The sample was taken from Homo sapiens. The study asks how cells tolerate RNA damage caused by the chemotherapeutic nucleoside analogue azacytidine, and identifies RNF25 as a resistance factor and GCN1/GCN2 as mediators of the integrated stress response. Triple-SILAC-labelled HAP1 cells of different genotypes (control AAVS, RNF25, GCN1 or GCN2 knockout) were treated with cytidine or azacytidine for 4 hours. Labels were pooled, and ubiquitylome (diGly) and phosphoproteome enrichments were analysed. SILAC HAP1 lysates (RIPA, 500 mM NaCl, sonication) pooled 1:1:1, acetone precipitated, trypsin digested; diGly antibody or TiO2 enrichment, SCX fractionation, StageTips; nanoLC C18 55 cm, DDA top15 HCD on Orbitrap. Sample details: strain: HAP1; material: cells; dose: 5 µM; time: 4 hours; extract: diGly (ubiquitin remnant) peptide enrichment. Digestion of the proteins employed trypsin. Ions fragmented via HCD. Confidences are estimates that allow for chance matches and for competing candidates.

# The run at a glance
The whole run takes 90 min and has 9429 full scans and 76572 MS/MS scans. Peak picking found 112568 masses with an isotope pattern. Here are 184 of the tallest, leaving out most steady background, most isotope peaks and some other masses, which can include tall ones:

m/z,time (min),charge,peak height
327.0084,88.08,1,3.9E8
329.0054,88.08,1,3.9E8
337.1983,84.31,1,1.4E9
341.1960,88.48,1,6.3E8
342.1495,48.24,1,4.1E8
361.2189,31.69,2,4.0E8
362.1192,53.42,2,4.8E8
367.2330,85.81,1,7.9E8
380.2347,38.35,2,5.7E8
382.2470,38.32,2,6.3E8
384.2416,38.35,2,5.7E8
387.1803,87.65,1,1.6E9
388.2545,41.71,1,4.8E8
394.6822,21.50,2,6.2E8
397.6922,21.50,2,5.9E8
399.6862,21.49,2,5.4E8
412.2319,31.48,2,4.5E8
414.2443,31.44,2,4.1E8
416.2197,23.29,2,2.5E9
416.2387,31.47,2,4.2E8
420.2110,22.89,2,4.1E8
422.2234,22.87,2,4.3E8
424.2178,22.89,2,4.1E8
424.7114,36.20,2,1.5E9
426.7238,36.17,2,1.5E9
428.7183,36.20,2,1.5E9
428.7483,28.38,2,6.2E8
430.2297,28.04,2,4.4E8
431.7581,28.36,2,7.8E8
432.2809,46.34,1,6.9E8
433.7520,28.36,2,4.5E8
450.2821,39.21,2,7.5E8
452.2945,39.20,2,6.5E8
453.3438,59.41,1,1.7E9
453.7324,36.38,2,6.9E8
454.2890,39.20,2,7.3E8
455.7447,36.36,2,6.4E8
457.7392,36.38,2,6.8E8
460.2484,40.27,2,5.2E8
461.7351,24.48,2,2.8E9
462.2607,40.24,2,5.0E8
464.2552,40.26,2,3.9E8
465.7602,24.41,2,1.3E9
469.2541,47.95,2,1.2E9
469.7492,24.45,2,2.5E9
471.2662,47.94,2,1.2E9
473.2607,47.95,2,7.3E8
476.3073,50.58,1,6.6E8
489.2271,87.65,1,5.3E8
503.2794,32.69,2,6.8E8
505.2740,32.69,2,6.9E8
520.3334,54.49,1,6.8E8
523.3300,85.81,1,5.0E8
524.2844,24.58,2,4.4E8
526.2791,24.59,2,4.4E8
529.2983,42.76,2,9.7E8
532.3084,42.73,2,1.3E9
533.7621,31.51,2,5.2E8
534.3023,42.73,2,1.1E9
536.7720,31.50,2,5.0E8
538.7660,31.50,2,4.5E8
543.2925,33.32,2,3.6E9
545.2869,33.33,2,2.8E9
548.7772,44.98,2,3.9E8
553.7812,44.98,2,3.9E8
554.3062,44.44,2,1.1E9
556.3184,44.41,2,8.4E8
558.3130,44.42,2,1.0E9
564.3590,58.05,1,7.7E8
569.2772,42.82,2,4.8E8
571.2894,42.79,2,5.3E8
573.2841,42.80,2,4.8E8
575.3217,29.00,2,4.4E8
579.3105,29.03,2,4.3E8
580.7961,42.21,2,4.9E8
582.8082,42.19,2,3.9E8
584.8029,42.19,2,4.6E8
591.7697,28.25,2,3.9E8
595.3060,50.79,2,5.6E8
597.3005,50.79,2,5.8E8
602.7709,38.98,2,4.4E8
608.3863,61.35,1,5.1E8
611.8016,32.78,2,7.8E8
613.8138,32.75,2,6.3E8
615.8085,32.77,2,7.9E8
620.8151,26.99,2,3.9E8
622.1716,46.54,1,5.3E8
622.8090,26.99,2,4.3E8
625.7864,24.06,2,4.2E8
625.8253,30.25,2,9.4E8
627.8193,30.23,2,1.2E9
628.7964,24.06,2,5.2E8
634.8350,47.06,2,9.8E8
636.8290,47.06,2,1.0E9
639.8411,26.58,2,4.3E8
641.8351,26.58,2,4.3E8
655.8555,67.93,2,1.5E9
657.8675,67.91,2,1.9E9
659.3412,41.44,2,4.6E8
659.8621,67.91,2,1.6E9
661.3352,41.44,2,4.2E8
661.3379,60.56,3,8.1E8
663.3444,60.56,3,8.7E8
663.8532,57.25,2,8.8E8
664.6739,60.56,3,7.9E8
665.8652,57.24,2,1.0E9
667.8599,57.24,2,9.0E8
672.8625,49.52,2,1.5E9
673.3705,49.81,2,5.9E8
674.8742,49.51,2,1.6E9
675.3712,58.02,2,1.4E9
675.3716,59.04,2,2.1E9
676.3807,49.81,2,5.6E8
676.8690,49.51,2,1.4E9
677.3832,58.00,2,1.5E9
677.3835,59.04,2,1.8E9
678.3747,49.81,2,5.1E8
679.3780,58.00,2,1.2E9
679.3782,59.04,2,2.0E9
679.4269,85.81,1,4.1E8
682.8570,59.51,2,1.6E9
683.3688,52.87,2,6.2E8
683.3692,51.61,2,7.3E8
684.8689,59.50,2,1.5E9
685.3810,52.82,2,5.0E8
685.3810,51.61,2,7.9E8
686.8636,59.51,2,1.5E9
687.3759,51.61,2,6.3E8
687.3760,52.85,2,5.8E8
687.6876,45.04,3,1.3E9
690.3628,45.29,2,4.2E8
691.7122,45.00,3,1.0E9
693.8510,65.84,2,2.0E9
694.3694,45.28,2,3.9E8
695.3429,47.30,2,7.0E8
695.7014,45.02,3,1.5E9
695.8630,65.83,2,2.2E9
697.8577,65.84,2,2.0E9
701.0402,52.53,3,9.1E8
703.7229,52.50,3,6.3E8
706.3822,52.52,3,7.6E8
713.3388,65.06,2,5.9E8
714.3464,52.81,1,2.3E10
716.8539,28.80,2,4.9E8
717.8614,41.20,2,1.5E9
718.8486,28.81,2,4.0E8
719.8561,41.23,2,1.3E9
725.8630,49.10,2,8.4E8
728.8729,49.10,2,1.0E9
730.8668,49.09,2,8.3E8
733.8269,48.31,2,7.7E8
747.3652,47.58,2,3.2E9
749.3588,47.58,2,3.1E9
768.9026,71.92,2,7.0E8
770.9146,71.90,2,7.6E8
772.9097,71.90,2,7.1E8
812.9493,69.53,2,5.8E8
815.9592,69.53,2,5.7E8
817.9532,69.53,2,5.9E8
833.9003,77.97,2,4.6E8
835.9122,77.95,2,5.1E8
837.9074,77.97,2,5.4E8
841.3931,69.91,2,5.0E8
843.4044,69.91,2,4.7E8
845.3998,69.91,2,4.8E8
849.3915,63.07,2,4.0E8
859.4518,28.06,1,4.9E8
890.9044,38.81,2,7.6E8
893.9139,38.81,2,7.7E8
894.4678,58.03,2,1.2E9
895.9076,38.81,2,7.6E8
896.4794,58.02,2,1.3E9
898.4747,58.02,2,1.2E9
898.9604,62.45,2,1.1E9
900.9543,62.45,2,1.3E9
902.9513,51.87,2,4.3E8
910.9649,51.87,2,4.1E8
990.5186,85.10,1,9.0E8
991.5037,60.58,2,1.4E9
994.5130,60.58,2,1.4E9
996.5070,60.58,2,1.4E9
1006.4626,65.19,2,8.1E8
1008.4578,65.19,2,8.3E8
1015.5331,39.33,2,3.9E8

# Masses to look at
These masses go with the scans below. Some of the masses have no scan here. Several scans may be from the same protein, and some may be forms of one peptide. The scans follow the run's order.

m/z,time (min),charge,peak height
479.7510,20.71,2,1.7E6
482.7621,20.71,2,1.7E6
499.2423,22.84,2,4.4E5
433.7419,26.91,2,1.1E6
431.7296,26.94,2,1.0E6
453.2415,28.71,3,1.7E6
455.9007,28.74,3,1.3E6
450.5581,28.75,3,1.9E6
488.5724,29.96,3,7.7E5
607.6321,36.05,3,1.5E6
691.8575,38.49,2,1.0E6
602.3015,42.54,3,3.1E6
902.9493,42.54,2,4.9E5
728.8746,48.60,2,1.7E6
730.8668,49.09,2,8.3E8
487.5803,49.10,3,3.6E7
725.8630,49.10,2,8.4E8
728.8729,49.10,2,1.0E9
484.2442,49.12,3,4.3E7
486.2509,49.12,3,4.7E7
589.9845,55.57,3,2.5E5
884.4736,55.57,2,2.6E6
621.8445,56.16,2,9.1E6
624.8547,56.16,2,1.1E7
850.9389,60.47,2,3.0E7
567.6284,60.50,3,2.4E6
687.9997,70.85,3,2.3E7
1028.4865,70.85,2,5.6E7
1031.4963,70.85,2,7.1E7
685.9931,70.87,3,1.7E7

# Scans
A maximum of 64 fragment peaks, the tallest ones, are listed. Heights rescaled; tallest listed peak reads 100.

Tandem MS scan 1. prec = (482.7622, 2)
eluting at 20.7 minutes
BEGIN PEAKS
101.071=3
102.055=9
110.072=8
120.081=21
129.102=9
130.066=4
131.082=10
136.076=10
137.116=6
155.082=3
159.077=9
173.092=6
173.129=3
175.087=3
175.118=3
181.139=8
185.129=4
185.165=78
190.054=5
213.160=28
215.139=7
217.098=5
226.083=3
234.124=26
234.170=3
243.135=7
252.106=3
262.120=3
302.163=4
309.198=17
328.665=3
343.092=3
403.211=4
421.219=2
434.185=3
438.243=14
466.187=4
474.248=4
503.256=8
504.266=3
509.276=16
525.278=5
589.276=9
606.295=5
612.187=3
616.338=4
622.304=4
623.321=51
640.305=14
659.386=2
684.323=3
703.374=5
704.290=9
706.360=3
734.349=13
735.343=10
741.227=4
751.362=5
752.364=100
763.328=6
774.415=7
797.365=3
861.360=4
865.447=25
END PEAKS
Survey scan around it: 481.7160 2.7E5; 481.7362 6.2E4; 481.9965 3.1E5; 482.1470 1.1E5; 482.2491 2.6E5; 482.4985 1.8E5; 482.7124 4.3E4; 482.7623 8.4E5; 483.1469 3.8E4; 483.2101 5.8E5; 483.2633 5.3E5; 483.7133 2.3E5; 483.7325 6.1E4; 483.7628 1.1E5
Sequence: VLENAEGAR(+6.02)
How sure: very strong
From: Stress-70 protein, mitochondrial (HSPA9, P38646)
Explained peaks: 102.055 [imm. E], 181.139 [y1], 185.165 [a2], 213.160 [b2], 215.139 [int LE-CO], 243.135 [int LE], 309.198 [y3], 438.243 [y4], 474.248 [parent-NH3^2+], 509.276 [y5], 606.295 [y6-NH3], 623.321 [y6], 734.349 [y7-H2O], 735.343 [y7-NH3], 752.364 [y7], 865.447 [y8]

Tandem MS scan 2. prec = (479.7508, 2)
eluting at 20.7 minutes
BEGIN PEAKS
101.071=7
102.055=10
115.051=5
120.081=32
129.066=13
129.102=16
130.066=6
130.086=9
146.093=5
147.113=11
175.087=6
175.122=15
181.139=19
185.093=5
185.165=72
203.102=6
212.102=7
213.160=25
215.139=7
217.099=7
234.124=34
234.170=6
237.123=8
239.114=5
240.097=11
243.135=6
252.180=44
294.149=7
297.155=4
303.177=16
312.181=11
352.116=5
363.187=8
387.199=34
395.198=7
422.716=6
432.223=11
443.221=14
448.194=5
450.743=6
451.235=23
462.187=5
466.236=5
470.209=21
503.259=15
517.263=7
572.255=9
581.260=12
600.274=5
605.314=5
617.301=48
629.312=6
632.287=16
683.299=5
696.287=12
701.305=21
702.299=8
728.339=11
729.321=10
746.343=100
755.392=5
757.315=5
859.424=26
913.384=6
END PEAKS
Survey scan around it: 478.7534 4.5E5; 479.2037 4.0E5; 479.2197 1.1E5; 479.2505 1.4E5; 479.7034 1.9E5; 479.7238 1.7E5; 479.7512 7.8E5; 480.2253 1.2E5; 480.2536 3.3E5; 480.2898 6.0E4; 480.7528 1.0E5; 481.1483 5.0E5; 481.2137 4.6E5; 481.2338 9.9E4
Against scan 1, this peptide measures about 6.02 Da lighter. Shared peaks include scan 1's b2. Moved by the same mass: that scan's y1 to 175.122, y3 to 303.177, y4 to 432.223, y5 to 503.259, y6 to 617.301.
Sequence: VLENAEGAR
How sure: very strong
From: Stress-70 protein, mitochondrial (HSPA9, P38646)
Explained peaks: 102.055 [imm. E], 175.122 [y1], 185.165 [a2], 213.160 [b2], 303.177 [y3], 432.223 [y4], 503.259 [y5], 600.274 [y6-NH3], 617.301 [y6], 728.339 [y7-H2O], 729.321 [y7-NH3], 746.343 [y7], 859.424 [y8]

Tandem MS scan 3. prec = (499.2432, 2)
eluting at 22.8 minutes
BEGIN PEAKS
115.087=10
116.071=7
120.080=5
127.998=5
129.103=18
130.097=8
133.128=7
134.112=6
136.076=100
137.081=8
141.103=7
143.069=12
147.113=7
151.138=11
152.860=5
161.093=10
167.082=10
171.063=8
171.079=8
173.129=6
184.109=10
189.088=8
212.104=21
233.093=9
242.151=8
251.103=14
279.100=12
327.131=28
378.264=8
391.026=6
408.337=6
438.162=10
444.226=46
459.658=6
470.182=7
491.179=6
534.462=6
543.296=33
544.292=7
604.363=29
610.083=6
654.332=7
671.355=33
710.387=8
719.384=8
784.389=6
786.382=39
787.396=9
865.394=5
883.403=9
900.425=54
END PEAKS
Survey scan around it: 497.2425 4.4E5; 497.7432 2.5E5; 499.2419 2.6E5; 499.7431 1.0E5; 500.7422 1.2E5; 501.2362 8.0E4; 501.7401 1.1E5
Sequence: YDDPEVQK(+4.03)
How sure: moderate
From: Stress-70 protein, mitochondrial (HSPA9, P38646), if the peptide is right
Explained peaks: 133.128 [y1-H2O], 134.112 [y1-NH3], 136.076 [imm. Y], 137.081 [imm. Y iso1], 151.138 [y1], 251.103 [a2], 279.100 [b2], 378.264 [y3], 491.179 [b4], 604.363 [y5], 719.384 [y6]

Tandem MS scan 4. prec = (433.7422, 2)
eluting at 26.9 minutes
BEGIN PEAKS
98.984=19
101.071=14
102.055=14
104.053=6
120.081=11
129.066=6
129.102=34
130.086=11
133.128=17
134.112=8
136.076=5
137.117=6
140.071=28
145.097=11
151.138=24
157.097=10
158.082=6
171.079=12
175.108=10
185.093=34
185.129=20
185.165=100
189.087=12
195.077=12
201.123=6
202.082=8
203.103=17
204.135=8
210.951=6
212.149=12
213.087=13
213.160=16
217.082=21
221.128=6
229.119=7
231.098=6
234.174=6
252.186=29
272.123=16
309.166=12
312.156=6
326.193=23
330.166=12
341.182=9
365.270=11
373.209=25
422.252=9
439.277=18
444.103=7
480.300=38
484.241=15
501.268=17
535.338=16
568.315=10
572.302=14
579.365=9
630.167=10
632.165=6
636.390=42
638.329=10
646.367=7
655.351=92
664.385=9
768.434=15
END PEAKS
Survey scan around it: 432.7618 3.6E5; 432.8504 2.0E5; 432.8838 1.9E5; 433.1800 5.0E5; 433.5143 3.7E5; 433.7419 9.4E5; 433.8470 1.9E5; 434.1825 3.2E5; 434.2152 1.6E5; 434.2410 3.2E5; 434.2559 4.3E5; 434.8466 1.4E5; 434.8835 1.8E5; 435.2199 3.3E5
Sequence: ETGVDLTK(+4.03)
How sure: very strong
From: Stress-70 protein, mitochondrial (HSPA9, P38646)
Explained peaks: 102.055 [a1], 133.128 [y1-H2O], 134.112 [y1-NH3], 151.138 [y1], 203.103 [a2], 213.087 [b2-H2O], 231.098 [b2], 234.174 [y2-H2O], 252.186 [y2], 272.123 [int GVD], 312.156 [int DLT-H2O], 330.166 [int DLT], 365.270 [y3], 480.300 [y4], 579.365 [y5], 636.390 [y6]

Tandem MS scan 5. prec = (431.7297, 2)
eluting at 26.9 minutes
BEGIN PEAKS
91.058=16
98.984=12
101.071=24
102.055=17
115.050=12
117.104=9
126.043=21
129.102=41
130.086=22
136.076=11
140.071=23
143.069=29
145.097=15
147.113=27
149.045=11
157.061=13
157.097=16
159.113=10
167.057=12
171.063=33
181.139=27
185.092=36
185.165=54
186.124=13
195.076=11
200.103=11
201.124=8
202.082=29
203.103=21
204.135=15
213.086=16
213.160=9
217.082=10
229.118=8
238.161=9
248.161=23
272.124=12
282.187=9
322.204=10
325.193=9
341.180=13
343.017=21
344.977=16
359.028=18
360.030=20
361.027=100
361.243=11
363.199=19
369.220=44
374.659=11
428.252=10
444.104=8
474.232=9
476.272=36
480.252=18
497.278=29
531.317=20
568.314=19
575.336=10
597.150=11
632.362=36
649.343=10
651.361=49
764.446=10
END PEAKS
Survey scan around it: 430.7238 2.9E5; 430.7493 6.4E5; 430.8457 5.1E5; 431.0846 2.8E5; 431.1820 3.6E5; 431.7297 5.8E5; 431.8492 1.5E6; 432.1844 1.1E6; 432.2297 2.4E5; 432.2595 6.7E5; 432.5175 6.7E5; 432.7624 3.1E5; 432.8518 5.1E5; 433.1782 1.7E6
Relative to scan 4, this peptide measures about 4.03 Da lighter. Shifted by that mass: scan 4's y1 to 147.113, y2 to 248.161, y3 to 361.243, y4 to 476.272, y5 to 575.336.
Sequence: ETGVDLTK
How sure: strong
From: Stress-70 protein, mitochondrial (HSPA9, P38646)
Explained peaks: 102.055 [a1], 129.102 [y1-H2O], 130.086 [y1-NH3], 147.113 [y1], 203.103 [a2], 213.086 [b2-H2O], 248.161 [y2], 361.243 [y3], 476.272 [y4], 575.336 [y5], 632.362 [y6]

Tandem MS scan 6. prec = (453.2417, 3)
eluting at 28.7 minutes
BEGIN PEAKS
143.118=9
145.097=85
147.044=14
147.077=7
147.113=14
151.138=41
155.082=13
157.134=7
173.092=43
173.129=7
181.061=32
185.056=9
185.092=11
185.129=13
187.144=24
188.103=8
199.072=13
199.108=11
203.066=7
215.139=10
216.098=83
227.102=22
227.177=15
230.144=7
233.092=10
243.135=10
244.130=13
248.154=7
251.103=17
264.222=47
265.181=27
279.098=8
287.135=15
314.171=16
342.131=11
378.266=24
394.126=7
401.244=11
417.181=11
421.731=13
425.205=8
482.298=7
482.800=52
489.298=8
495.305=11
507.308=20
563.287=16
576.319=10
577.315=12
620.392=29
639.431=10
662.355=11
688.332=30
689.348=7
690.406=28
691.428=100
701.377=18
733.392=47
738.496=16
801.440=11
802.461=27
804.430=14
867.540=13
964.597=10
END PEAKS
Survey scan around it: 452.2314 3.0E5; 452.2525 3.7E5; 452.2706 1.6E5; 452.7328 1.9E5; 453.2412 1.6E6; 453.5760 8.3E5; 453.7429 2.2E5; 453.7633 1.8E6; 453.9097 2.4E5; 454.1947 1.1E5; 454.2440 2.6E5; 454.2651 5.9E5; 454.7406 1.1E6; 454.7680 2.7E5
Sequence: YDDPEVQK(+4.03)DIK(+4.03)
How sure: moderate
Other contenders: YDDPEVK(+4.03)QDIK(+4.03), very weak
From: Stress-70 protein, mitochondrial (HSPA9, P38646), if the peptide is right
Explained peaks (best match): 151.138 [y1], 251.103 [a2], 264.222 [y2], 279.098 [b2], 394.126 [b3], 482.800 [y8^2+], 639.431 [y5], 738.496 [y6], 867.540 [y7], 964.597 [y8]

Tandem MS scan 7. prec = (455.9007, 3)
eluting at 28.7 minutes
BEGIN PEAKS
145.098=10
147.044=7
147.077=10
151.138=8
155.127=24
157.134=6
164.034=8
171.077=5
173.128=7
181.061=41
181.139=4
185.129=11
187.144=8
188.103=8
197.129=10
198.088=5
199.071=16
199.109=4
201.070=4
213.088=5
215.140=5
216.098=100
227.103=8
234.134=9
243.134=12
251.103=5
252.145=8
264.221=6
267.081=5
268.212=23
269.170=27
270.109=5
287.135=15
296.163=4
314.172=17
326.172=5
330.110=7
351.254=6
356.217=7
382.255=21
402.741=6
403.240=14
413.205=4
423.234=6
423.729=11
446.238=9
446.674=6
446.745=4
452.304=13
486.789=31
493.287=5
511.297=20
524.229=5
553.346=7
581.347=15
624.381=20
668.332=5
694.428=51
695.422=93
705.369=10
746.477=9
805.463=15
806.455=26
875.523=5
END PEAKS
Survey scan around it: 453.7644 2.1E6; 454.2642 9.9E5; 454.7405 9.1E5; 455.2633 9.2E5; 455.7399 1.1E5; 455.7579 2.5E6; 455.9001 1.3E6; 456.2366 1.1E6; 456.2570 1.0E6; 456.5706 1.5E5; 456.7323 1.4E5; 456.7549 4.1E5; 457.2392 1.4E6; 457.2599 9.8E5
Sequence: YDDPEVQK(+8.01)DIK(+8.01)
How sure: weak
Other contenders: YDDPEVK(+8.01)QDIK(+8.01), very weak
From: Stress-70 protein, mitochondrial (HSPA9, P38646), if the peptide is right
Explained peaks (best match): 155.127 [y1], 251.103 [a2], 268.212 [y2], 486.789 [y8^2+], 746.477 [y6], 875.523 [y7]

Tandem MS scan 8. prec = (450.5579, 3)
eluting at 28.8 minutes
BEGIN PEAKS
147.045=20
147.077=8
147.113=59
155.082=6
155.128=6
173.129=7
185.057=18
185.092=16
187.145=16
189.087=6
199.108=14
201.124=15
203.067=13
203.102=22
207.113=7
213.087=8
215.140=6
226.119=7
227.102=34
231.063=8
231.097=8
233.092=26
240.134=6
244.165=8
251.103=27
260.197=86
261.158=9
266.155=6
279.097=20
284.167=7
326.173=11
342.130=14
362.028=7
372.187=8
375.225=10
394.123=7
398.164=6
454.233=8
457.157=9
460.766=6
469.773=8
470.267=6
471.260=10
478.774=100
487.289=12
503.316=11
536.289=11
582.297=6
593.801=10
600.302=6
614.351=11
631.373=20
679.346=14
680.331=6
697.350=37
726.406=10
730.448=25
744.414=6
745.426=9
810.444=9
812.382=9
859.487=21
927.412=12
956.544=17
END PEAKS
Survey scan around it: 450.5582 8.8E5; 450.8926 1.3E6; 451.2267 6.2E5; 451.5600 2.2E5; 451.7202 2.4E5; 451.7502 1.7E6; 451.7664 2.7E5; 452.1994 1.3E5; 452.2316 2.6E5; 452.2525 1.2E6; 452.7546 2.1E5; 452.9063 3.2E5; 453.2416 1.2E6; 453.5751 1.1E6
Sequence: YDDPEVQKDIK
How sure: very strong
From: Stress-70 protein, mitochondrial (HSPA9, P38646)
Explained peaks: 147.113 [y1], 185.092 [int DP-CO], 199.108 [int PE-CO], 203.067 [int DD-CO], 213.087 [int DP], 227.102 [int PE], 231.063 [int DD], 251.103 [a2], 260.197 [y2], 279.097 [b2], 326.173 [int PEV], 342.130 [int DPE], 372.187 [int QKD], 375.225 [y3], 394.123 [b3], 454.233 [int PEVQ], 457.157 [int DDPE], 469.773 [y8-H2O^2+], 470.267 [y8-NH3^2+], 478.774 [y8^2+], 503.316 [y4], 536.289 [y9^2+], 593.801 [y10^2+], 614.351 [y5-NH3], 631.373 [y5], 697.350 [int PEVQKD], 730.448 [y6], 859.487 [y7], 956.544 [y8]

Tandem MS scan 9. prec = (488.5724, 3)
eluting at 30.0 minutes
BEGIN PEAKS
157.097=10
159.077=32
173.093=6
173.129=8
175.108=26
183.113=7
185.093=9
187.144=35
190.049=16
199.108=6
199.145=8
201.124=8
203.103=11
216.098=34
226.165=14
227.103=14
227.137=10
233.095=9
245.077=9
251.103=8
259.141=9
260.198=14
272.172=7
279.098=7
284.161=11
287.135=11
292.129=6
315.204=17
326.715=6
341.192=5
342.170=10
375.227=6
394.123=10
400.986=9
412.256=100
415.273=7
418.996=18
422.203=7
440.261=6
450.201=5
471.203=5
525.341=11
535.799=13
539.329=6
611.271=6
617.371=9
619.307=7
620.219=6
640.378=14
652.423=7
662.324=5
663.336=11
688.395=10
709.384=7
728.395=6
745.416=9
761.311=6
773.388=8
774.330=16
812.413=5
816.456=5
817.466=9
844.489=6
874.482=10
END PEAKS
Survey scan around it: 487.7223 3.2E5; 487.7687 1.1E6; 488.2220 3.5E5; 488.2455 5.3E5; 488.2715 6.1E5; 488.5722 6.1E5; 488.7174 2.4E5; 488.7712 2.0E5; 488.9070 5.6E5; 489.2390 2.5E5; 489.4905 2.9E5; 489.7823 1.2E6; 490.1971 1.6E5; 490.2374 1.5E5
Compared with scan 8, this peptide measures about 114.04 Da heavier. Shared peaks include that scan's b2, b3, y2 and y3. Moved by the same mass, divided by the ion's charge: scan 8's y4 to 617.371, y5 to 745.416, y6 to 844.489, y8^2+ to 535.799.
Sequence: YDDPEVQK(+114.04)DIK
How sure: strong
From: Stress-70 protein, mitochondrial (HSPA9, P38646)
Explained peaks: 251.103 [a2], 260.198 [y2], 279.098 [b2], 375.227 [y3], 394.123 [b3], 535.799 [y8^2+], 617.371 [y4], 620.219 [b5], 728.395 [y5-NH3], 745.416 [y5], 844.489 [y6]
Probably co-isolated: TGGAYIPPAK, charge 2, m/z 487.77; its peaks: 159.077 [b2], 216.098 [b3], 287.135 [b4], 315.204 [y3], 412.256 [y4], 450.201 [b5], 525.341 [y5]

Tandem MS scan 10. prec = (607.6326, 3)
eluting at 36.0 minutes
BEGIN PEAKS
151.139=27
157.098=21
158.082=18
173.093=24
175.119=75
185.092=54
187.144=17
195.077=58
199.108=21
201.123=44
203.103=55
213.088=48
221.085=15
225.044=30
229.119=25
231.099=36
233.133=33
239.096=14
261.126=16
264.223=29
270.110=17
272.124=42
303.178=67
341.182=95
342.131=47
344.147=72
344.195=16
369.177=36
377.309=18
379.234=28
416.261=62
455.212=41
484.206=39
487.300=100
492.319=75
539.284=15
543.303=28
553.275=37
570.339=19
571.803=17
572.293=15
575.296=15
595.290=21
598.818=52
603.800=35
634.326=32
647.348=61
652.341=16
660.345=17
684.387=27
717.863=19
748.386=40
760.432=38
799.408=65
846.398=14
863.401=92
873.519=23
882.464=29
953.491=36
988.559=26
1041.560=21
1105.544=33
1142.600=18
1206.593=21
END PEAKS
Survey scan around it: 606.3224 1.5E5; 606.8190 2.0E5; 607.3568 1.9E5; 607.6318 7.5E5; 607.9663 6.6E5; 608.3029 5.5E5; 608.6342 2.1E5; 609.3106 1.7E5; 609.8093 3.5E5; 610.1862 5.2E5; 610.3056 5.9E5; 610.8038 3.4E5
Compared with scan 4, the neutral mass is about 954.41 Da heavier. Shared peaks include that scan's b2. Shifted by that mass: that scan's y1 to 1105.544 (y8 here), y2 to 1206.593 (y9 here).
Sequence: ETGVDLTK(+114.04)DNM(+15.99)ALQR
How sure: very strong
From: Stress-70 protein, mitochondrial (HSPA9, P38646)
Explained peaks: 175.119 [y1], 203.103 [a2], 213.088 [b2-H2O], 231.099 [b2], 270.110 [b3-H2O], 272.124 [int GVD], 303.178 [y2], 369.177 [b4-H2O], 416.261 [y3], 484.206 [b5-H2O], 487.300 [y4], 553.275 [y8^2+], 570.339 [y5-CH4SO], 571.803 [y9-CH4SO^2+], 595.290 [y9-NH3^2+], 603.800 [y9^2+], 634.326 [y5], 660.345 [y10^2+], 717.863 [y11^2+], 748.386 [y6], 799.408 [y7-CH4SO], 863.401 [y7], 1105.544 [y8], 1142.600 [y9-CH4SO], 1206.593 [y9]

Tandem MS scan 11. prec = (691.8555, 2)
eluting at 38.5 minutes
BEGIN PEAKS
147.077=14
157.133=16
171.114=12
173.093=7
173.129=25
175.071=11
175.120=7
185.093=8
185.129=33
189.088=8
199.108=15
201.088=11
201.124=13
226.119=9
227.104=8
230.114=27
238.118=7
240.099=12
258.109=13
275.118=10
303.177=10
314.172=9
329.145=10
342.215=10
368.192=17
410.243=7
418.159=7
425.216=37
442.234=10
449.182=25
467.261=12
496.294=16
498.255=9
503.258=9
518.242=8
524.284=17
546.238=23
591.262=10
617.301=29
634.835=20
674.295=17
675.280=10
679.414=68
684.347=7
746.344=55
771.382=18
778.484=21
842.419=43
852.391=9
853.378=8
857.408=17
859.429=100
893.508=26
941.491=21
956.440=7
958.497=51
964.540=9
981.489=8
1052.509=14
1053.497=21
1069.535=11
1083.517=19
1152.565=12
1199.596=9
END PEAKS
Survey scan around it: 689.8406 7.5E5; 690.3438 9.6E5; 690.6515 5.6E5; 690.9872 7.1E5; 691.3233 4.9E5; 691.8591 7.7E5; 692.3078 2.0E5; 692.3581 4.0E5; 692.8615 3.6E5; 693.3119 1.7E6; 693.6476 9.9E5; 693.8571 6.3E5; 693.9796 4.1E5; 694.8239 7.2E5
Against scan 2, the neutral mass is about 424.21 Da heavier. The peaks in common include scan 2's y1, y3, y5, y6, y7 and y8.
Sequence: (-17.03)-QAK(+114.04)VLENAEGAR
How sure: very strong
From: Stress-70 protein, mitochondrial (HSPA9, P38646)
Explained peaks: 175.120 [y1], 240.099 [int AEG-H2O], 258.109 [int AEG], 303.177 [y3], 329.145 [int AEGA], 425.216 [b3], 503.258 [y5], 524.284 [b4], 617.301 [y6], 746.344 [y7], 859.429 [y8], 958.497 [y9]

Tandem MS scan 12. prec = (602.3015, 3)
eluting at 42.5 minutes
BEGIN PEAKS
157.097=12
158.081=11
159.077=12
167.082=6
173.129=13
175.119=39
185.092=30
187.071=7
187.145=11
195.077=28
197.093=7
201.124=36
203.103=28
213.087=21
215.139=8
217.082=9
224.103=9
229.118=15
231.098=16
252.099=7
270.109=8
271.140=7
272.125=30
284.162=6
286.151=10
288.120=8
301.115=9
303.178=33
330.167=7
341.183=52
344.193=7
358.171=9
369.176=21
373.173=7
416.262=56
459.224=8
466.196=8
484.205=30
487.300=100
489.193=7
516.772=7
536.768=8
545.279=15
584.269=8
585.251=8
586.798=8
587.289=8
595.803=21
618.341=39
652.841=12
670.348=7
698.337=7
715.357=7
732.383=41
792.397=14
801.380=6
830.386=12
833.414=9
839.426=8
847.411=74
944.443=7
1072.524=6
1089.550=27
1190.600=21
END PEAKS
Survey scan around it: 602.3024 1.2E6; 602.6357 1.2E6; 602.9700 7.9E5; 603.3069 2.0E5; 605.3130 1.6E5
Relative to scan 10, the neutral mass is about 15.99 Da lighter. The peaks in common include scan 10's b2, y1, y2, y3 and y4. Moved by the same mass, divided by the ion's charge: scan 10's y5 to 618.341, y6 to 732.383, y7 to 847.411, y8 to 1089.550, y8^2+ to 545.279.
Sequence: ETGVDLTK(+114.04)DNMALQR
How sure: very strong
From: Stress-70 protein, mitochondrial (HSPA9, P38646)
Explained peaks: 157.097 [int GV], 159.077 [int TG], 175.119 [y1], 187.145 [int LT-CO], 201.124 [int DL-CO], 203.103 [a2], 213.087 [b2-H2O], 215.139 [int LT], 229.118 [int DL], 231.098 [b2], 270.109 [b3-H2O], 272.125 [int GVD], 286.151 [y2-NH3], 288.120 [b3], 303.178 [y2], 330.167 [int DLT], 344.193 [int TK(+114.04)], 358.171 [int K(+114.04)D], 369.176 [b4-H2O], 373.173 [int TGVD], 416.262 [y3], 459.224 [int TK(+114.04)D], 484.205 [b5-H2O], 487.300 [y4], 536.768 [y8-NH3^2+], 545.279 [y8^2+], 586.798 [y9-H2O^2+], 587.289 [y9-NH3^2+], 595.803 [y9^2+], 618.341 [y5], 698.337 [b7-H2O], 715.357 [y6-NH3], 732.383 [y6], 830.386 [y7-NH3], 847.411 [y7], 1072.524 [y8-NH3], 1089.550 [y8], 1190.600 [y9]

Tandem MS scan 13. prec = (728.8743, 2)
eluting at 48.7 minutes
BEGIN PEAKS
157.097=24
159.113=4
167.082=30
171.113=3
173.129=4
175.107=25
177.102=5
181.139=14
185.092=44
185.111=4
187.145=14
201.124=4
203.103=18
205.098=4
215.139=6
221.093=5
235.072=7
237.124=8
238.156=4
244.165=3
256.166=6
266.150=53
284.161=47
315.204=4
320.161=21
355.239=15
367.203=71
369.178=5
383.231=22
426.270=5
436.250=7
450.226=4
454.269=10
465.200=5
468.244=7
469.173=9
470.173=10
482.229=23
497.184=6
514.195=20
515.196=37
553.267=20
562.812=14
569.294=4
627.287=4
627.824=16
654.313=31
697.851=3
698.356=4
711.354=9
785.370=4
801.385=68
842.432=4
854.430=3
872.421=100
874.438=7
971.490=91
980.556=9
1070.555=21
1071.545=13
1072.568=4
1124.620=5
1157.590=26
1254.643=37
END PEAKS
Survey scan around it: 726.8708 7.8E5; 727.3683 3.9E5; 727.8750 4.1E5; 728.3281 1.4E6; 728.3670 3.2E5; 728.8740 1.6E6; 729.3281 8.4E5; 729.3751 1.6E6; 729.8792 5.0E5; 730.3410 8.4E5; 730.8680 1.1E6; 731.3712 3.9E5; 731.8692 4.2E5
Sequence: TTPSVVAFTADGER(+6.02)
How sure: very strong
From: Stress-70 protein, mitochondrial (HSPA9, P38646)
Explained peaks: 171.113 [int VA], 175.107 [a2], 181.139 [y1], 185.092 [b2-H2O], 203.103 [b2], 266.150 [int PSV-H2O], 284.161 [int PSV], 320.161 [int AFT], 367.203 [y3], 369.178 [b4-H2O], 383.231 [int PSVV], 454.269 [int PSVVA], 465.200 [y4-NH3], 468.244 [b5-H2O], 482.229 [y4], 553.267 [y5], 627.824 [y12^2+], 654.313 [y6], 801.385 [y7], 872.421 [y8], 971.490 [y9], 1070.555 [y10], 1157.590 [y11], 1254.643 [y12]

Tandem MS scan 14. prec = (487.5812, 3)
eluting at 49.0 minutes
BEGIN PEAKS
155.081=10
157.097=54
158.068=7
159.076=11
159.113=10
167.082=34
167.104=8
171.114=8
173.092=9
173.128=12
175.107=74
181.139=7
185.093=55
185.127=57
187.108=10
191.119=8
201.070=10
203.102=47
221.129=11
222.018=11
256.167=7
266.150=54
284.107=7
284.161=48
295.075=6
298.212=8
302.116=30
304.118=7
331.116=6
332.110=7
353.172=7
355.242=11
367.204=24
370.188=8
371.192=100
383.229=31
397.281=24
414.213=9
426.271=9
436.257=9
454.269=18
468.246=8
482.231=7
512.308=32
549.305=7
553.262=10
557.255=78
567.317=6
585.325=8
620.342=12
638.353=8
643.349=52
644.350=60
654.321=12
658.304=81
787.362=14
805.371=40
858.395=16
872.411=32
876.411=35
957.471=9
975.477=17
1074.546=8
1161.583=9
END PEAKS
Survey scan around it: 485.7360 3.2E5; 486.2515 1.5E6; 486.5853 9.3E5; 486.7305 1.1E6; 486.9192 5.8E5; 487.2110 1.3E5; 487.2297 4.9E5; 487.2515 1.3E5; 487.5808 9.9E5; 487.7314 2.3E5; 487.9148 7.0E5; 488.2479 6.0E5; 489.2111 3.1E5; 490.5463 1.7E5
Relative to scan 13, this peptide measures about 3.99 Da heavier. Recurring here: scan 13's b2. Shifted by that mass: that scan's y1 to 185.127, y3 to 371.192, y5 to 557.255, y6 to 658.304, y7 to 805.371.
Sequence: TTPSVVAFTADGER(+10.01)
How sure: very strong
From: Stress-70 protein, mitochondrial (HSPA9, P38646)
Explained peaks: 155.081 [int TA-H2O], 159.113 [int SV-CO], 171.114 [int VA], 173.092 [int TA], 175.107 [a2], 185.093 [b2-H2O], 185.127 [y1], 187.108 [int SV], 203.102 [b2], 266.150 [int PSV-H2O], 284.161 [int PSV], 371.192 [y3], 383.229 [int PSVV], 454.269 [int PSVVA], 468.246 [b5-H2O], 557.255 [y5], 567.317 [b6-H2O], 585.325 [b6], 638.353 [b7-H2O], 658.304 [y6], 787.362 [y7-H2O], 805.371 [y7], 858.395 [y8-H2O], 876.411 [y8], 957.471 [y9-H2O], 975.477 [y9], 1074.546 [y10], 1161.583 [y11]

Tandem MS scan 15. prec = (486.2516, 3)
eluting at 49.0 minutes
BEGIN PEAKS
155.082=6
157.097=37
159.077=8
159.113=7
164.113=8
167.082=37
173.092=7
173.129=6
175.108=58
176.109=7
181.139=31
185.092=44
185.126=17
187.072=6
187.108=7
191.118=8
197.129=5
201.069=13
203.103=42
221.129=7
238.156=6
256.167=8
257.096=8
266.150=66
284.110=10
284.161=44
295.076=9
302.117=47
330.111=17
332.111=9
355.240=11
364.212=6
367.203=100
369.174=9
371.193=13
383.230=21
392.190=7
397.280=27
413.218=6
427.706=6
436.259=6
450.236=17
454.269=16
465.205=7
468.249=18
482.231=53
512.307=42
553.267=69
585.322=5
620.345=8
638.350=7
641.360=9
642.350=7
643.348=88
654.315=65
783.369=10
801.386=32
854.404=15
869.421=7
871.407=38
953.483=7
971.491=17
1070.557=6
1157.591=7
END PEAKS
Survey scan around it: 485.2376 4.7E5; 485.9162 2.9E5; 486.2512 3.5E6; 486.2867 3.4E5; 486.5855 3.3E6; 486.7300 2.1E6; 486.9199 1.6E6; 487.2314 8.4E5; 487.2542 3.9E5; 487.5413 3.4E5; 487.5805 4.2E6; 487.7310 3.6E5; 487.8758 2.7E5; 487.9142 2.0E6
Same neutral mass as scan 13, at another charge and at about the same time. Shared peaks include that scan's y3, y4, y5, y6, y7, y9, y10 and y11.
Sequence: TTPSVVAFTADGER(+6.02)
How sure: very strong
From: Stress-70 protein, mitochondrial (HSPA9, P38646)
Explained peaks: 155.082 [int TA-H2O], 159.077 [int AD-CO], 159.113 [int SV-CO], 164.113 [y1-NH3], 173.092 [int TA], 175.108 [a2], 176.109 [a2 iso1], 181.139 [y1], 185.092 [b2-H2O], 187.072 [int AD], 187.108 [int SV], 203.103 [b2], 266.150 [int PSV-H2O], 284.161 [int PSV], 367.203 [y3], 369.174 [b4-H2O], 383.230 [int PSVV], 392.190 [y7-H2O^2+], 427.706 [y8-H2O^2+], 454.269 [int PSVVA], 465.205 [y4-NH3], 468.249 [b5-H2O], 482.231 [y4], 553.267 [y5], 585.322 [b6], 638.350 [b7-H2O], 654.315 [y6], 783.369 [y7-H2O], 801.386 [y7], 854.404 [y8-H2O], 953.483 [y9-H2O], 971.491 [y9], 1070.557 [y10], 1157.591 [y11]

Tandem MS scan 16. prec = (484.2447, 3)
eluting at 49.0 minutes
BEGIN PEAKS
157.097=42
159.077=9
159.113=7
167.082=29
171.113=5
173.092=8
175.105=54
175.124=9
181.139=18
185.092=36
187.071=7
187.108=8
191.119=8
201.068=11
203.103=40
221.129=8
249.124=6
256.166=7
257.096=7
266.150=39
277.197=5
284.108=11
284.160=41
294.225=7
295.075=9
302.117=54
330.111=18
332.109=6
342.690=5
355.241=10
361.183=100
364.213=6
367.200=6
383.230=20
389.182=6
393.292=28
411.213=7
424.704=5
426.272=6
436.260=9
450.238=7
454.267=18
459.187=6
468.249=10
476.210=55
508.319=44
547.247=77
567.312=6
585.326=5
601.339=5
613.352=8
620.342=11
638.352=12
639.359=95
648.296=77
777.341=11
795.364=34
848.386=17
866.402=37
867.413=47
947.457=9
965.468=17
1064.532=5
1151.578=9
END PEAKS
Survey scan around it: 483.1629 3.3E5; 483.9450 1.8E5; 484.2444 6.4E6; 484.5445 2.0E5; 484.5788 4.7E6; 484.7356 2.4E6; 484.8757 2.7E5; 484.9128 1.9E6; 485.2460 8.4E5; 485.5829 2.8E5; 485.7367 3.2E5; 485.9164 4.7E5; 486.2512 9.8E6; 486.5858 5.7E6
Against scan 15, the neutral mass is about 6.02 Da lighter. Shared peaks include that scan's b2 and b6. Shifted by that mass: scan 15's y3 to 361.183, y4 to 476.210, y5 to 547.247, y6 to 648.296, y7 to 795.364.
Sequence: TTPSVVAFTADGER
How sure: very strong
From: Stress-70 protein, mitochondrial (HSPA9, P38646)
Explained peaks: 159.077 [int AD-CO], 159.113 [int SV-CO], 171.113 [int VA], 173.092 [int TA], 175.105 [a2], 185.092 [b2-H2O], 187.071 [int AD], 187.108 [int SV], 203.103 [b2], 221.129 [int FT-CO], 249.124 [int FT], 266.150 [int PSV-H2O], 284.160 [int PSV], 361.183 [y3], 383.230 [int PSVV], 389.182 [y7-H2O^2+], 454.267 [int PSVVA], 459.187 [y4-NH3], 468.249 [b5-H2O], 476.210 [y4], 547.247 [y5], 567.312 [b6-H2O], 585.326 [b6], 601.339 [int PSVVAF], 638.352 [b7-H2O], 648.296 [y6], 795.364 [y7], 848.386 [y8-H2O], 866.402 [y8], 947.457 [y9-H2O], 965.468 [y9], 1064.532 [y10], 1151.578 [y11]

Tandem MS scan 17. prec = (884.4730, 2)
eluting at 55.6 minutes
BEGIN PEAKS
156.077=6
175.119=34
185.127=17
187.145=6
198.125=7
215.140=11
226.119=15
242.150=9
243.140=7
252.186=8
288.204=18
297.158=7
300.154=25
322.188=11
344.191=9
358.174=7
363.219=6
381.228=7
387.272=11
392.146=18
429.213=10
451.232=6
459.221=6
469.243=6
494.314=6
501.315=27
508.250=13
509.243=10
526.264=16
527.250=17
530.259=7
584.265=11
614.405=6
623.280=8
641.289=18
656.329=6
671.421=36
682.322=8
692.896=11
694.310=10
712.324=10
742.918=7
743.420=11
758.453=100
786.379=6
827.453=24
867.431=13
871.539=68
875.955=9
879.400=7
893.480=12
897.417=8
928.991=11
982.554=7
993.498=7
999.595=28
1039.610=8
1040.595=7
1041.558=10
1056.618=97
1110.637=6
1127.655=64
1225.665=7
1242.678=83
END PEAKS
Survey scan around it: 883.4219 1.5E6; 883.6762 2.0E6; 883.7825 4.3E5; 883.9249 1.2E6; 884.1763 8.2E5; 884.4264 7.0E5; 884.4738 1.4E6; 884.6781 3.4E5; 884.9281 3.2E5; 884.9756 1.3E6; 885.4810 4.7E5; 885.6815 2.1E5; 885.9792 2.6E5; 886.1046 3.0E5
Sequence: (-17.03)-QATK(+114.04)DAGQISGLNVLR
How sure: very strong
From: Stress-70 protein, mitochondrial (HSPA9, P38646)
Explained peaks: 175.119 [y1], 242.150 [int QI], 288.204 [y2], 344.191 [int TK(+114.04)], 358.174 [int K(+114.04)D], 387.272 [y3], 429.213 [int K(+114.04)DA], 459.221 [int TK(+114.04)D], 501.315 [y4], 508.250 [b4-H2O], 526.264 [b4], 530.259 [int ATK(+114.04)D], 614.405 [y5], 623.280 [b5-H2O], 641.289 [b5], 671.421 [y6], 712.324 [b6], 742.918 [y13^2+], 743.420 [y13^2+ iso1], 758.453 [y7], 871.539 [y8], 875.955 [parent-NH3^2+], 879.400 [b8-H2O], 897.417 [b8], 999.595 [y9], 1056.618 [y10], 1110.637 [y11-NH3], 1127.655 [y11], 1225.665 [y12-NH3], 1242.678 [y12]

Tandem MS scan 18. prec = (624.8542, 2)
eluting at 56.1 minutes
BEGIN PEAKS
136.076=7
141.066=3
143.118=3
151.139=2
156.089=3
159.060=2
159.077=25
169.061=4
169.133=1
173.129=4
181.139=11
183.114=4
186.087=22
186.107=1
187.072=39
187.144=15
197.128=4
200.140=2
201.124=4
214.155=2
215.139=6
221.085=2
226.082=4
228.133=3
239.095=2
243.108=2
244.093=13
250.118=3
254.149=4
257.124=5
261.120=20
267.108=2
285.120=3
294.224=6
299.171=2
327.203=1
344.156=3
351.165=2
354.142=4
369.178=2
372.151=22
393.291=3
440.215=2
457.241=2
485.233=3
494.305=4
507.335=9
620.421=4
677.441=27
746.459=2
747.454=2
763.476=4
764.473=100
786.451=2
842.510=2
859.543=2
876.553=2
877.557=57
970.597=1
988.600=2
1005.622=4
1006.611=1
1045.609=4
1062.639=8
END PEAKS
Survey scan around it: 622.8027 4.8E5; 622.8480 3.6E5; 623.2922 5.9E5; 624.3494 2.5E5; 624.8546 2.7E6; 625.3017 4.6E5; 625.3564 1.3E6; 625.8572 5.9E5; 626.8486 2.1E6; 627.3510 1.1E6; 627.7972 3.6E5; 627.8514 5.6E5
Sequence: DAGQISGLNVLR(+6.02)
How sure: very strong
From: Stress-70 protein, mitochondrial (HSPA9, P38646)
Explained peaks: 159.077 [a2], 169.061 [b2-H2O], 173.129 [int IS-CO], 181.139 [y1], 183.114 [int IS-H2O], 186.087 [int GQ], 187.072 [b2], 200.140 [int LN-CO], 201.124 [int IS], 226.082 [b3-H2O], 228.133 [int LN], 244.093 [b3], 257.124 [int AGQ], 294.224 [y2], 299.171 [int GQI], 327.203 [int LNV], 344.156 [a4], 354.142 [b4-H2O], 372.151 [b4], 393.291 [y3], 457.241 [a5], 485.233 [b5], 494.305 [y9-H2O^2+], 507.335 [y4], 620.421 [y5], 677.441 [y6], 746.459 [y7-H2O], 764.473 [y7], 859.543 [y8-H2O], 877.557 [y8], 1005.622 [y9], 1045.609 [y10-NH3], 1062.639 [y10]

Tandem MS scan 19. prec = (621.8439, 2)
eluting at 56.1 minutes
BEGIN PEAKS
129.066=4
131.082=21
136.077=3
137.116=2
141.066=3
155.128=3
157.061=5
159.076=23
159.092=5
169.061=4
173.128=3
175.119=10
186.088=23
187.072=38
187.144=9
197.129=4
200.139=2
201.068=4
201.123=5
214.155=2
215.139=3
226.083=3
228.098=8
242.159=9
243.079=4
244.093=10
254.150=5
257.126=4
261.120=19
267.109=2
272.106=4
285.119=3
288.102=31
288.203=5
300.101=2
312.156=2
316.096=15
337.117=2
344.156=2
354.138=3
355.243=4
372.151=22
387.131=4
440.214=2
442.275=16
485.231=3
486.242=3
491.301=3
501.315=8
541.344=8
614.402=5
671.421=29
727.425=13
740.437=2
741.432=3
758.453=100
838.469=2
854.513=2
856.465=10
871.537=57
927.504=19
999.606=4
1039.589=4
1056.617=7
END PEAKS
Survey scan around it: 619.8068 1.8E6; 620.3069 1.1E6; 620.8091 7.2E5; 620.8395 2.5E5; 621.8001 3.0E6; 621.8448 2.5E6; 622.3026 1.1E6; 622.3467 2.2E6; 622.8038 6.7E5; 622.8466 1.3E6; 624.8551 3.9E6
Relative to scan 18, the neutral mass is about 6.02 Da lighter. The peaks in common include scan 18's b2, b3, b4 and b5. Moved by the same mass: scan 18's y1 to 175.119, y2 to 288.203, y4 to 501.315, y5 to 614.402, y6 to 671.421.
Sequence: DAGQISGLNVLR
How sure: very strong
From: Stress-70 protein, mitochondrial (HSPA9, P38646)
Explained peaks: 129.066 [int AG], 159.076 [a2], 169.061 [b2-H2O], 173.128 [int IS-CO], 175.119 [y1], 186.088 [int GQ], 187.072 [b2], 201.123 [int IS], 226.083 [b3-H2O], 244.093 [b3], 257.126 [int AGQ], 288.203 [y2], 344.156 [a4], 354.138 [b4-H2O], 372.151 [b4], 485.231 [b5], 491.301 [y9-H2O^2+], 501.315 [y4], 614.402 [y5], 671.421 [y6], 740.437 [y7-H2O], 741.432 [y7-NH3], 758.453 [y7], 854.513 [y8-NH3], 871.537 [y8], 1039.589 [y10-NH3], 1056.617 [y10]

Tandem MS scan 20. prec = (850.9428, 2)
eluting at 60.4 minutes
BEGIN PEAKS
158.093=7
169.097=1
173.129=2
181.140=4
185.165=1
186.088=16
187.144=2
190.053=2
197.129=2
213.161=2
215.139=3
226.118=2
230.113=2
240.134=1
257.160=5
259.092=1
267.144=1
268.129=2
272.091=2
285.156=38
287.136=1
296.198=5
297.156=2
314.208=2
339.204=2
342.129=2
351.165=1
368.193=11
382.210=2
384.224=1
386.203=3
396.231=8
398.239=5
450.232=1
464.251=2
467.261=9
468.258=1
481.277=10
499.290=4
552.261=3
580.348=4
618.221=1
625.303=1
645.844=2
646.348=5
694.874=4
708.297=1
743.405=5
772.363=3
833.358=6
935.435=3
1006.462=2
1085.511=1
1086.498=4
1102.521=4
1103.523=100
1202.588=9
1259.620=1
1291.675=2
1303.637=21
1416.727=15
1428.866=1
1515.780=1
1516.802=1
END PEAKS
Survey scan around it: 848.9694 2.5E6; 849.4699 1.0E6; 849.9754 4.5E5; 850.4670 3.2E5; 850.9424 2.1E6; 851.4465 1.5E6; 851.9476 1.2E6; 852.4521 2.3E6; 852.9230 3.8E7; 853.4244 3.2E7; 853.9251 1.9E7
Sequence: NAVITVPAYFNDSQR(+6.02)
How sure: very strong
From: Stress-70 protein, mitochondrial (HSPA9, P38646) (or a close relative)
Explained peaks: 158.093 [a2], 169.097 [int PA], 181.140 [y1], 185.165 [int VI-CO], 186.088 [b2], 187.144 [int IT-CO], 197.129 [int VP], 213.161 [int VI], 215.139 [int IT], 257.160 [a3], 267.144 [b3-H2O], 268.129 [b3-NH3], 285.156 [b3], 296.198 [int VIT-H2O], 314.208 [int VIT], 396.231 [y3], 398.239 [b4], 481.277 [b5-H2O], 499.290 [b5], 552.261 [y9^2+], 580.348 [b6-H2O], 625.303 [y5], 708.297 [int PAYFND], 772.363 [y6], 935.435 [y7], 1006.462 [y8], 1085.511 [y9-H2O], 1086.498 [y9-NH3], 1103.523 [y9], 1202.588 [y10], 1303.637 [y11], 1416.727 [y12], 1515.780 [y13]

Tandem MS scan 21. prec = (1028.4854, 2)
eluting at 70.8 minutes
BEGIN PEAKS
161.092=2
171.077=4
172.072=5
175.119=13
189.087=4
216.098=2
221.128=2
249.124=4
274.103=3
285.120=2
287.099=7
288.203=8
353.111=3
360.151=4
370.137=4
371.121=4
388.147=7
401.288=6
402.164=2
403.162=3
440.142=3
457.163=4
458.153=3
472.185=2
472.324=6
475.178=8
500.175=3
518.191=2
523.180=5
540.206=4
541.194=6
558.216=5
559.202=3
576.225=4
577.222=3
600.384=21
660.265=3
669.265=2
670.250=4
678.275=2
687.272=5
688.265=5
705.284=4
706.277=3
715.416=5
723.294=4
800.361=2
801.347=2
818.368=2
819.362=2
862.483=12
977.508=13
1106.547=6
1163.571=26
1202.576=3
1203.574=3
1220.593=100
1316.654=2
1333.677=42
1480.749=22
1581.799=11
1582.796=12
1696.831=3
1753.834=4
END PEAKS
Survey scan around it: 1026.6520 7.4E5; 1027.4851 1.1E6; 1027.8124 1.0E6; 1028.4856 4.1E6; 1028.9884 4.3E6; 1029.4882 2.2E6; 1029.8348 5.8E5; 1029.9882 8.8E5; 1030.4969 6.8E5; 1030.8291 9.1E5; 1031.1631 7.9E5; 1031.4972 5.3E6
Sequence: STNGDTFLGGEDFDQALLR
How sure: very strong
From: Stress-70 protein, mitochondrial (HSPA9, P38646)
Explained peaks: 161.092 [a2], 171.077 [b2-H2O], 172.072 [int NG], 175.119 [y1], 189.087 [b2], 216.098 [int TN], 221.128 [int TF-CO], 249.124 [int TF], 274.103 [int GDT], 285.120 [b3-H2O], 287.099 [int NGD], 288.203 [y2], 360.151 [b4], 388.147 [int TNGD], 401.288 [y3], 457.163 [b5-H2O], 458.153 [b5-NH3], 472.324 [y4], 475.178 [b5], 558.216 [b6-H2O], 559.202 [b6-NH3], 576.225 [b6], 600.384 [y5], 705.284 [b7-H2O], 706.277 [b7-NH3], 715.416 [y6], 723.294 [b7], 818.368 [b8-H2O], 819.362 [b8-NH3], 862.483 [y7], 977.508 [y8], 1106.547 [y9], 1163.571 [y10], 1202.576 [y11-H2O], 1203.574 [y11-NH3], 1220.593 [y11], 1316.654 [y12-NH3], 1333.677 [y12], 1480.749 [y13], 1581.799 [y14], 1582.796 [y14 iso1], 1696.831 [y15], 1753.834 [y16]

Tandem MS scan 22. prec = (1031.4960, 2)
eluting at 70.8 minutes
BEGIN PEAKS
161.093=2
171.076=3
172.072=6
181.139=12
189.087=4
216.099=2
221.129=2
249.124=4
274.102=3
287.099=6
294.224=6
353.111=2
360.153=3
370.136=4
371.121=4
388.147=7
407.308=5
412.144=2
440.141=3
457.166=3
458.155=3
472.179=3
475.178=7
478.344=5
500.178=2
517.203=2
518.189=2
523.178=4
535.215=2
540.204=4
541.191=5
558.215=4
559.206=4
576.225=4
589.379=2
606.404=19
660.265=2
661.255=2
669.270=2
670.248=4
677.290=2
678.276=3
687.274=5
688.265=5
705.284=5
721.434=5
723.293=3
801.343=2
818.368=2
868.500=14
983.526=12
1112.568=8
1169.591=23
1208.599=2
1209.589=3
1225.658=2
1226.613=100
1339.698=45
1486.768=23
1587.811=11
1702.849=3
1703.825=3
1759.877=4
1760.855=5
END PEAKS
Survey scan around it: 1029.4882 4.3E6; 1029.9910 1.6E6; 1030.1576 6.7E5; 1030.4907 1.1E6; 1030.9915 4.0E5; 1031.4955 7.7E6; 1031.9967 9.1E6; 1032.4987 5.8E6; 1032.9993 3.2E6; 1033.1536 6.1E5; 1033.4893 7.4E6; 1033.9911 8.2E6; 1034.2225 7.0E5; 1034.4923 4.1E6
Compared with scan 21, the neutral mass is about 6.02 Da heavier. Shared peaks include that scan's b2, b4, b5, b6 and b7. Shifted by that mass: that scan's y1 to 181.139, y2 to 294.224, y3 to 407.308, y4 to 478.344, y5 to 606.404.
Sequence: STNGDTFLGGEDFDQALLR(+6.02)
How sure: very strong
From: Stress-70 protein, mitochondrial (HSPA9, P38646)
Explained peaks: 161.093 [a2], 171.076 [b2-H2O], 172.072 [int NG], 181.139 [y1], 189.087 [b2], 216.099 [int TN], 221.129 [int TF-CO], 249.124 [int TF], 274.102 [int GDT], 287.099 [int NGD], 294.224 [y2], 360.153 [b4], 388.147 [int TNGD], 407.308 [y3], 457.166 [b5-H2O], 458.155 [b5-NH3], 475.178 [b5], 478.344 [y4], 558.215 [b6-H2O], 559.206 [b6-NH3], 576.225 [b6], 589.379 [y5-NH3], 606.404 [y5], 705.284 [b7-H2O], 721.434 [y6], 723.293 [b7], 818.368 [b8-H2O], 868.500 [y7], 983.526 [y8], 1112.568 [y9], 1169.591 [y10], 1208.599 [y11-H2O], 1209.589 [y11-NH3], 1226.613 [y11], 1339.698 [y12], 1486.768 [y13], 1587.811 [y14], 1702.849 [y15], 1759.877 [y16]

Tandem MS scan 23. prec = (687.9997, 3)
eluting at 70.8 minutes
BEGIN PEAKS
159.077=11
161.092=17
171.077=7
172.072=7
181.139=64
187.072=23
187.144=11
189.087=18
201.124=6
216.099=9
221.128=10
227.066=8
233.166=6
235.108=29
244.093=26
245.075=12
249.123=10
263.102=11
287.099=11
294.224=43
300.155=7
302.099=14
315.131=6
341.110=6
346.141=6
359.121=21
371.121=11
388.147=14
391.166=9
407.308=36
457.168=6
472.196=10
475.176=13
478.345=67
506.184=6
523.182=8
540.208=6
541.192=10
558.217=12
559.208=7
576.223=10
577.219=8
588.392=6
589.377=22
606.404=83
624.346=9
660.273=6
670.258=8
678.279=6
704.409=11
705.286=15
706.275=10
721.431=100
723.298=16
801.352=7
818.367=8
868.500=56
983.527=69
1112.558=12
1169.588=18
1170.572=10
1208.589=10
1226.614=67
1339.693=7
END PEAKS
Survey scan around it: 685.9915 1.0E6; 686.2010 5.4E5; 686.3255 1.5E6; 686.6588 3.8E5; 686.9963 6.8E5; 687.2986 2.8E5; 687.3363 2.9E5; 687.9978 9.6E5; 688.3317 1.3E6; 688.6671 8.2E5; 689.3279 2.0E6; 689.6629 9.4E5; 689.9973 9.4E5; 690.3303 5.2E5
The same neutral mass as scan 22, at another charge and at about the same time. Shared peaks include that scan's y4, y5, y6, y7, y8, y10, y11 and y12.
Sequence: STNGDTFLGGEDFDQALLR(+6.02)
How sure: very strong
From: Stress-70 protein, mitochondrial (HSPA9, P38646)
Explained peaks: 159.077 [int GE-CO], 161.092 [a2], 171.077 [b2-H2O], 172.072 [int NG], 181.139 [y1], 187.072 [int GE], 189.087 [b2], 216.099 [int TN], 221.128 [int TF-CO], 235.108 [int DF-CO], 244.093 [int DQ], 249.123 [int TF], 263.102 [int DF], 287.099 [int NGD], 294.224 [y2], 302.099 [int GED], 315.131 [int DQA], 359.121 [int GGED], 388.147 [int TNGD], 407.308 [y3], 457.168 [b5-H2O], 475.176 [b5], 478.345 [y4], 558.217 [b6-H2O], 576.223 [b6], 589.377 [y5-NH3], 606.404 [y5], 704.409 [y6-NH3], 705.286 [b7-H2O], 706.275 [b7-NH3], 721.431 [y6], 723.298 [b7], 818.367 [b8-H2O], 868.500 [y7], 983.527 [y8], 1169.588 [y10], 1226.614 [y11], 1339.693 [y12]

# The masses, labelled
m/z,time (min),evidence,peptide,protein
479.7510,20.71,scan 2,VLENAEGAR,HSPA9
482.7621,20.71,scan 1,VLENAEGAR(+6.02),HSPA9
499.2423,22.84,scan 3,YDDPEVQK(+4.03) (uncertain),"HSPA9, if the peptide is right"
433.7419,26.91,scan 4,ETGVDLTK(+4.03),HSPA9
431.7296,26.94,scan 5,ETGVDLTK,HSPA9
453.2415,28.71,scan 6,YDDPEVQK(+4.03)DIK(+4.03) (uncertain),"HSPA9, if the peptide is right"
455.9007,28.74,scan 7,YDDPEVQK(+8.01)DIK(+8.01) (uncertain),"HSPA9, if the peptide is right"
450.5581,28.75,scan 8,YDDPEVQKDIK,HSPA9
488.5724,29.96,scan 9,YDDPEVQK(+114.04)DIK,HSPA9
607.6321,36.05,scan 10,ETGVDLTK(+114.04)DNM(+15.99)ALQR,HSPA9
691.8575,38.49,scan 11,(-17.03)-QAK(+114.04)VLENAEGAR,HSPA9
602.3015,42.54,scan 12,ETGVDLTK(+114.04)DNMALQR,HSPA9
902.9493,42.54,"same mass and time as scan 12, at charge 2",ETGVDLTK(+114.04)DNMALQR,HSPA9
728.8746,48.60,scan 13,TTPSVVAFTADGER(+6.02),HSPA9
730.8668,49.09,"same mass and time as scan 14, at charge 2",TTPSVVAFTADGER(+10.01),HSPA9
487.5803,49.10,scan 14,TTPSVVAFTADGER(+10.01),HSPA9
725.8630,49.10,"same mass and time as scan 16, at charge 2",TTPSVVAFTADGER,HSPA9
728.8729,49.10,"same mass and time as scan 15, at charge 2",TTPSVVAFTADGER(+6.02),HSPA9
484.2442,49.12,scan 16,TTPSVVAFTADGER,HSPA9
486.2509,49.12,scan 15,TTPSVVAFTADGER(+6.02),HSPA9
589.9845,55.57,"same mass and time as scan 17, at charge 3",(-17.03)-QATK(+114.04)DAGQISGLNVLR,HSPA9
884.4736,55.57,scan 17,(-17.03)-QATK(+114.04)DAGQISGLNVLR,HSPA9
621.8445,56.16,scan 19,DAGQISGLNVLR,HSPA9
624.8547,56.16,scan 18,DAGQISGLNVLR(+6.02),HSPA9
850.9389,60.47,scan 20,NAVITVPAYFNDSQR(+6.02),HSPA9 (or a close relative)
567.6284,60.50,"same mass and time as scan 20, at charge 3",NAVITVPAYFNDSQR(+6.02),HSPA9 (or a close relative)
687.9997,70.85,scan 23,STNGDTFLGGEDFDQALLR(+6.02),HSPA9
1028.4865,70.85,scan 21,STNGDTFLGGEDFDQALLR,HSPA9
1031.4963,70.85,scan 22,STNGDTFLGGEDFDQALLR(+6.02),HSPA9
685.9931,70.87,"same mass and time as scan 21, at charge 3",STNGDTFLGGEDFDQALLR,HSPA9

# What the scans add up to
- Scans 1, 2, 4, 5, 8, 9, 10, 11, 12, 13, 14, 15, 16, 17, 18, 19, 20, 21, 22 and 23: 10 peptides of Stress-70 protein, mitochondrial (HSPA9, P38646). These scans cover residues 74-99, 128-138, 188-218, 266-284 and 293-307 of its 679 residues. 1 of the peptides could also come from a close relative. Scans 3, 6 and 7 may belong here too.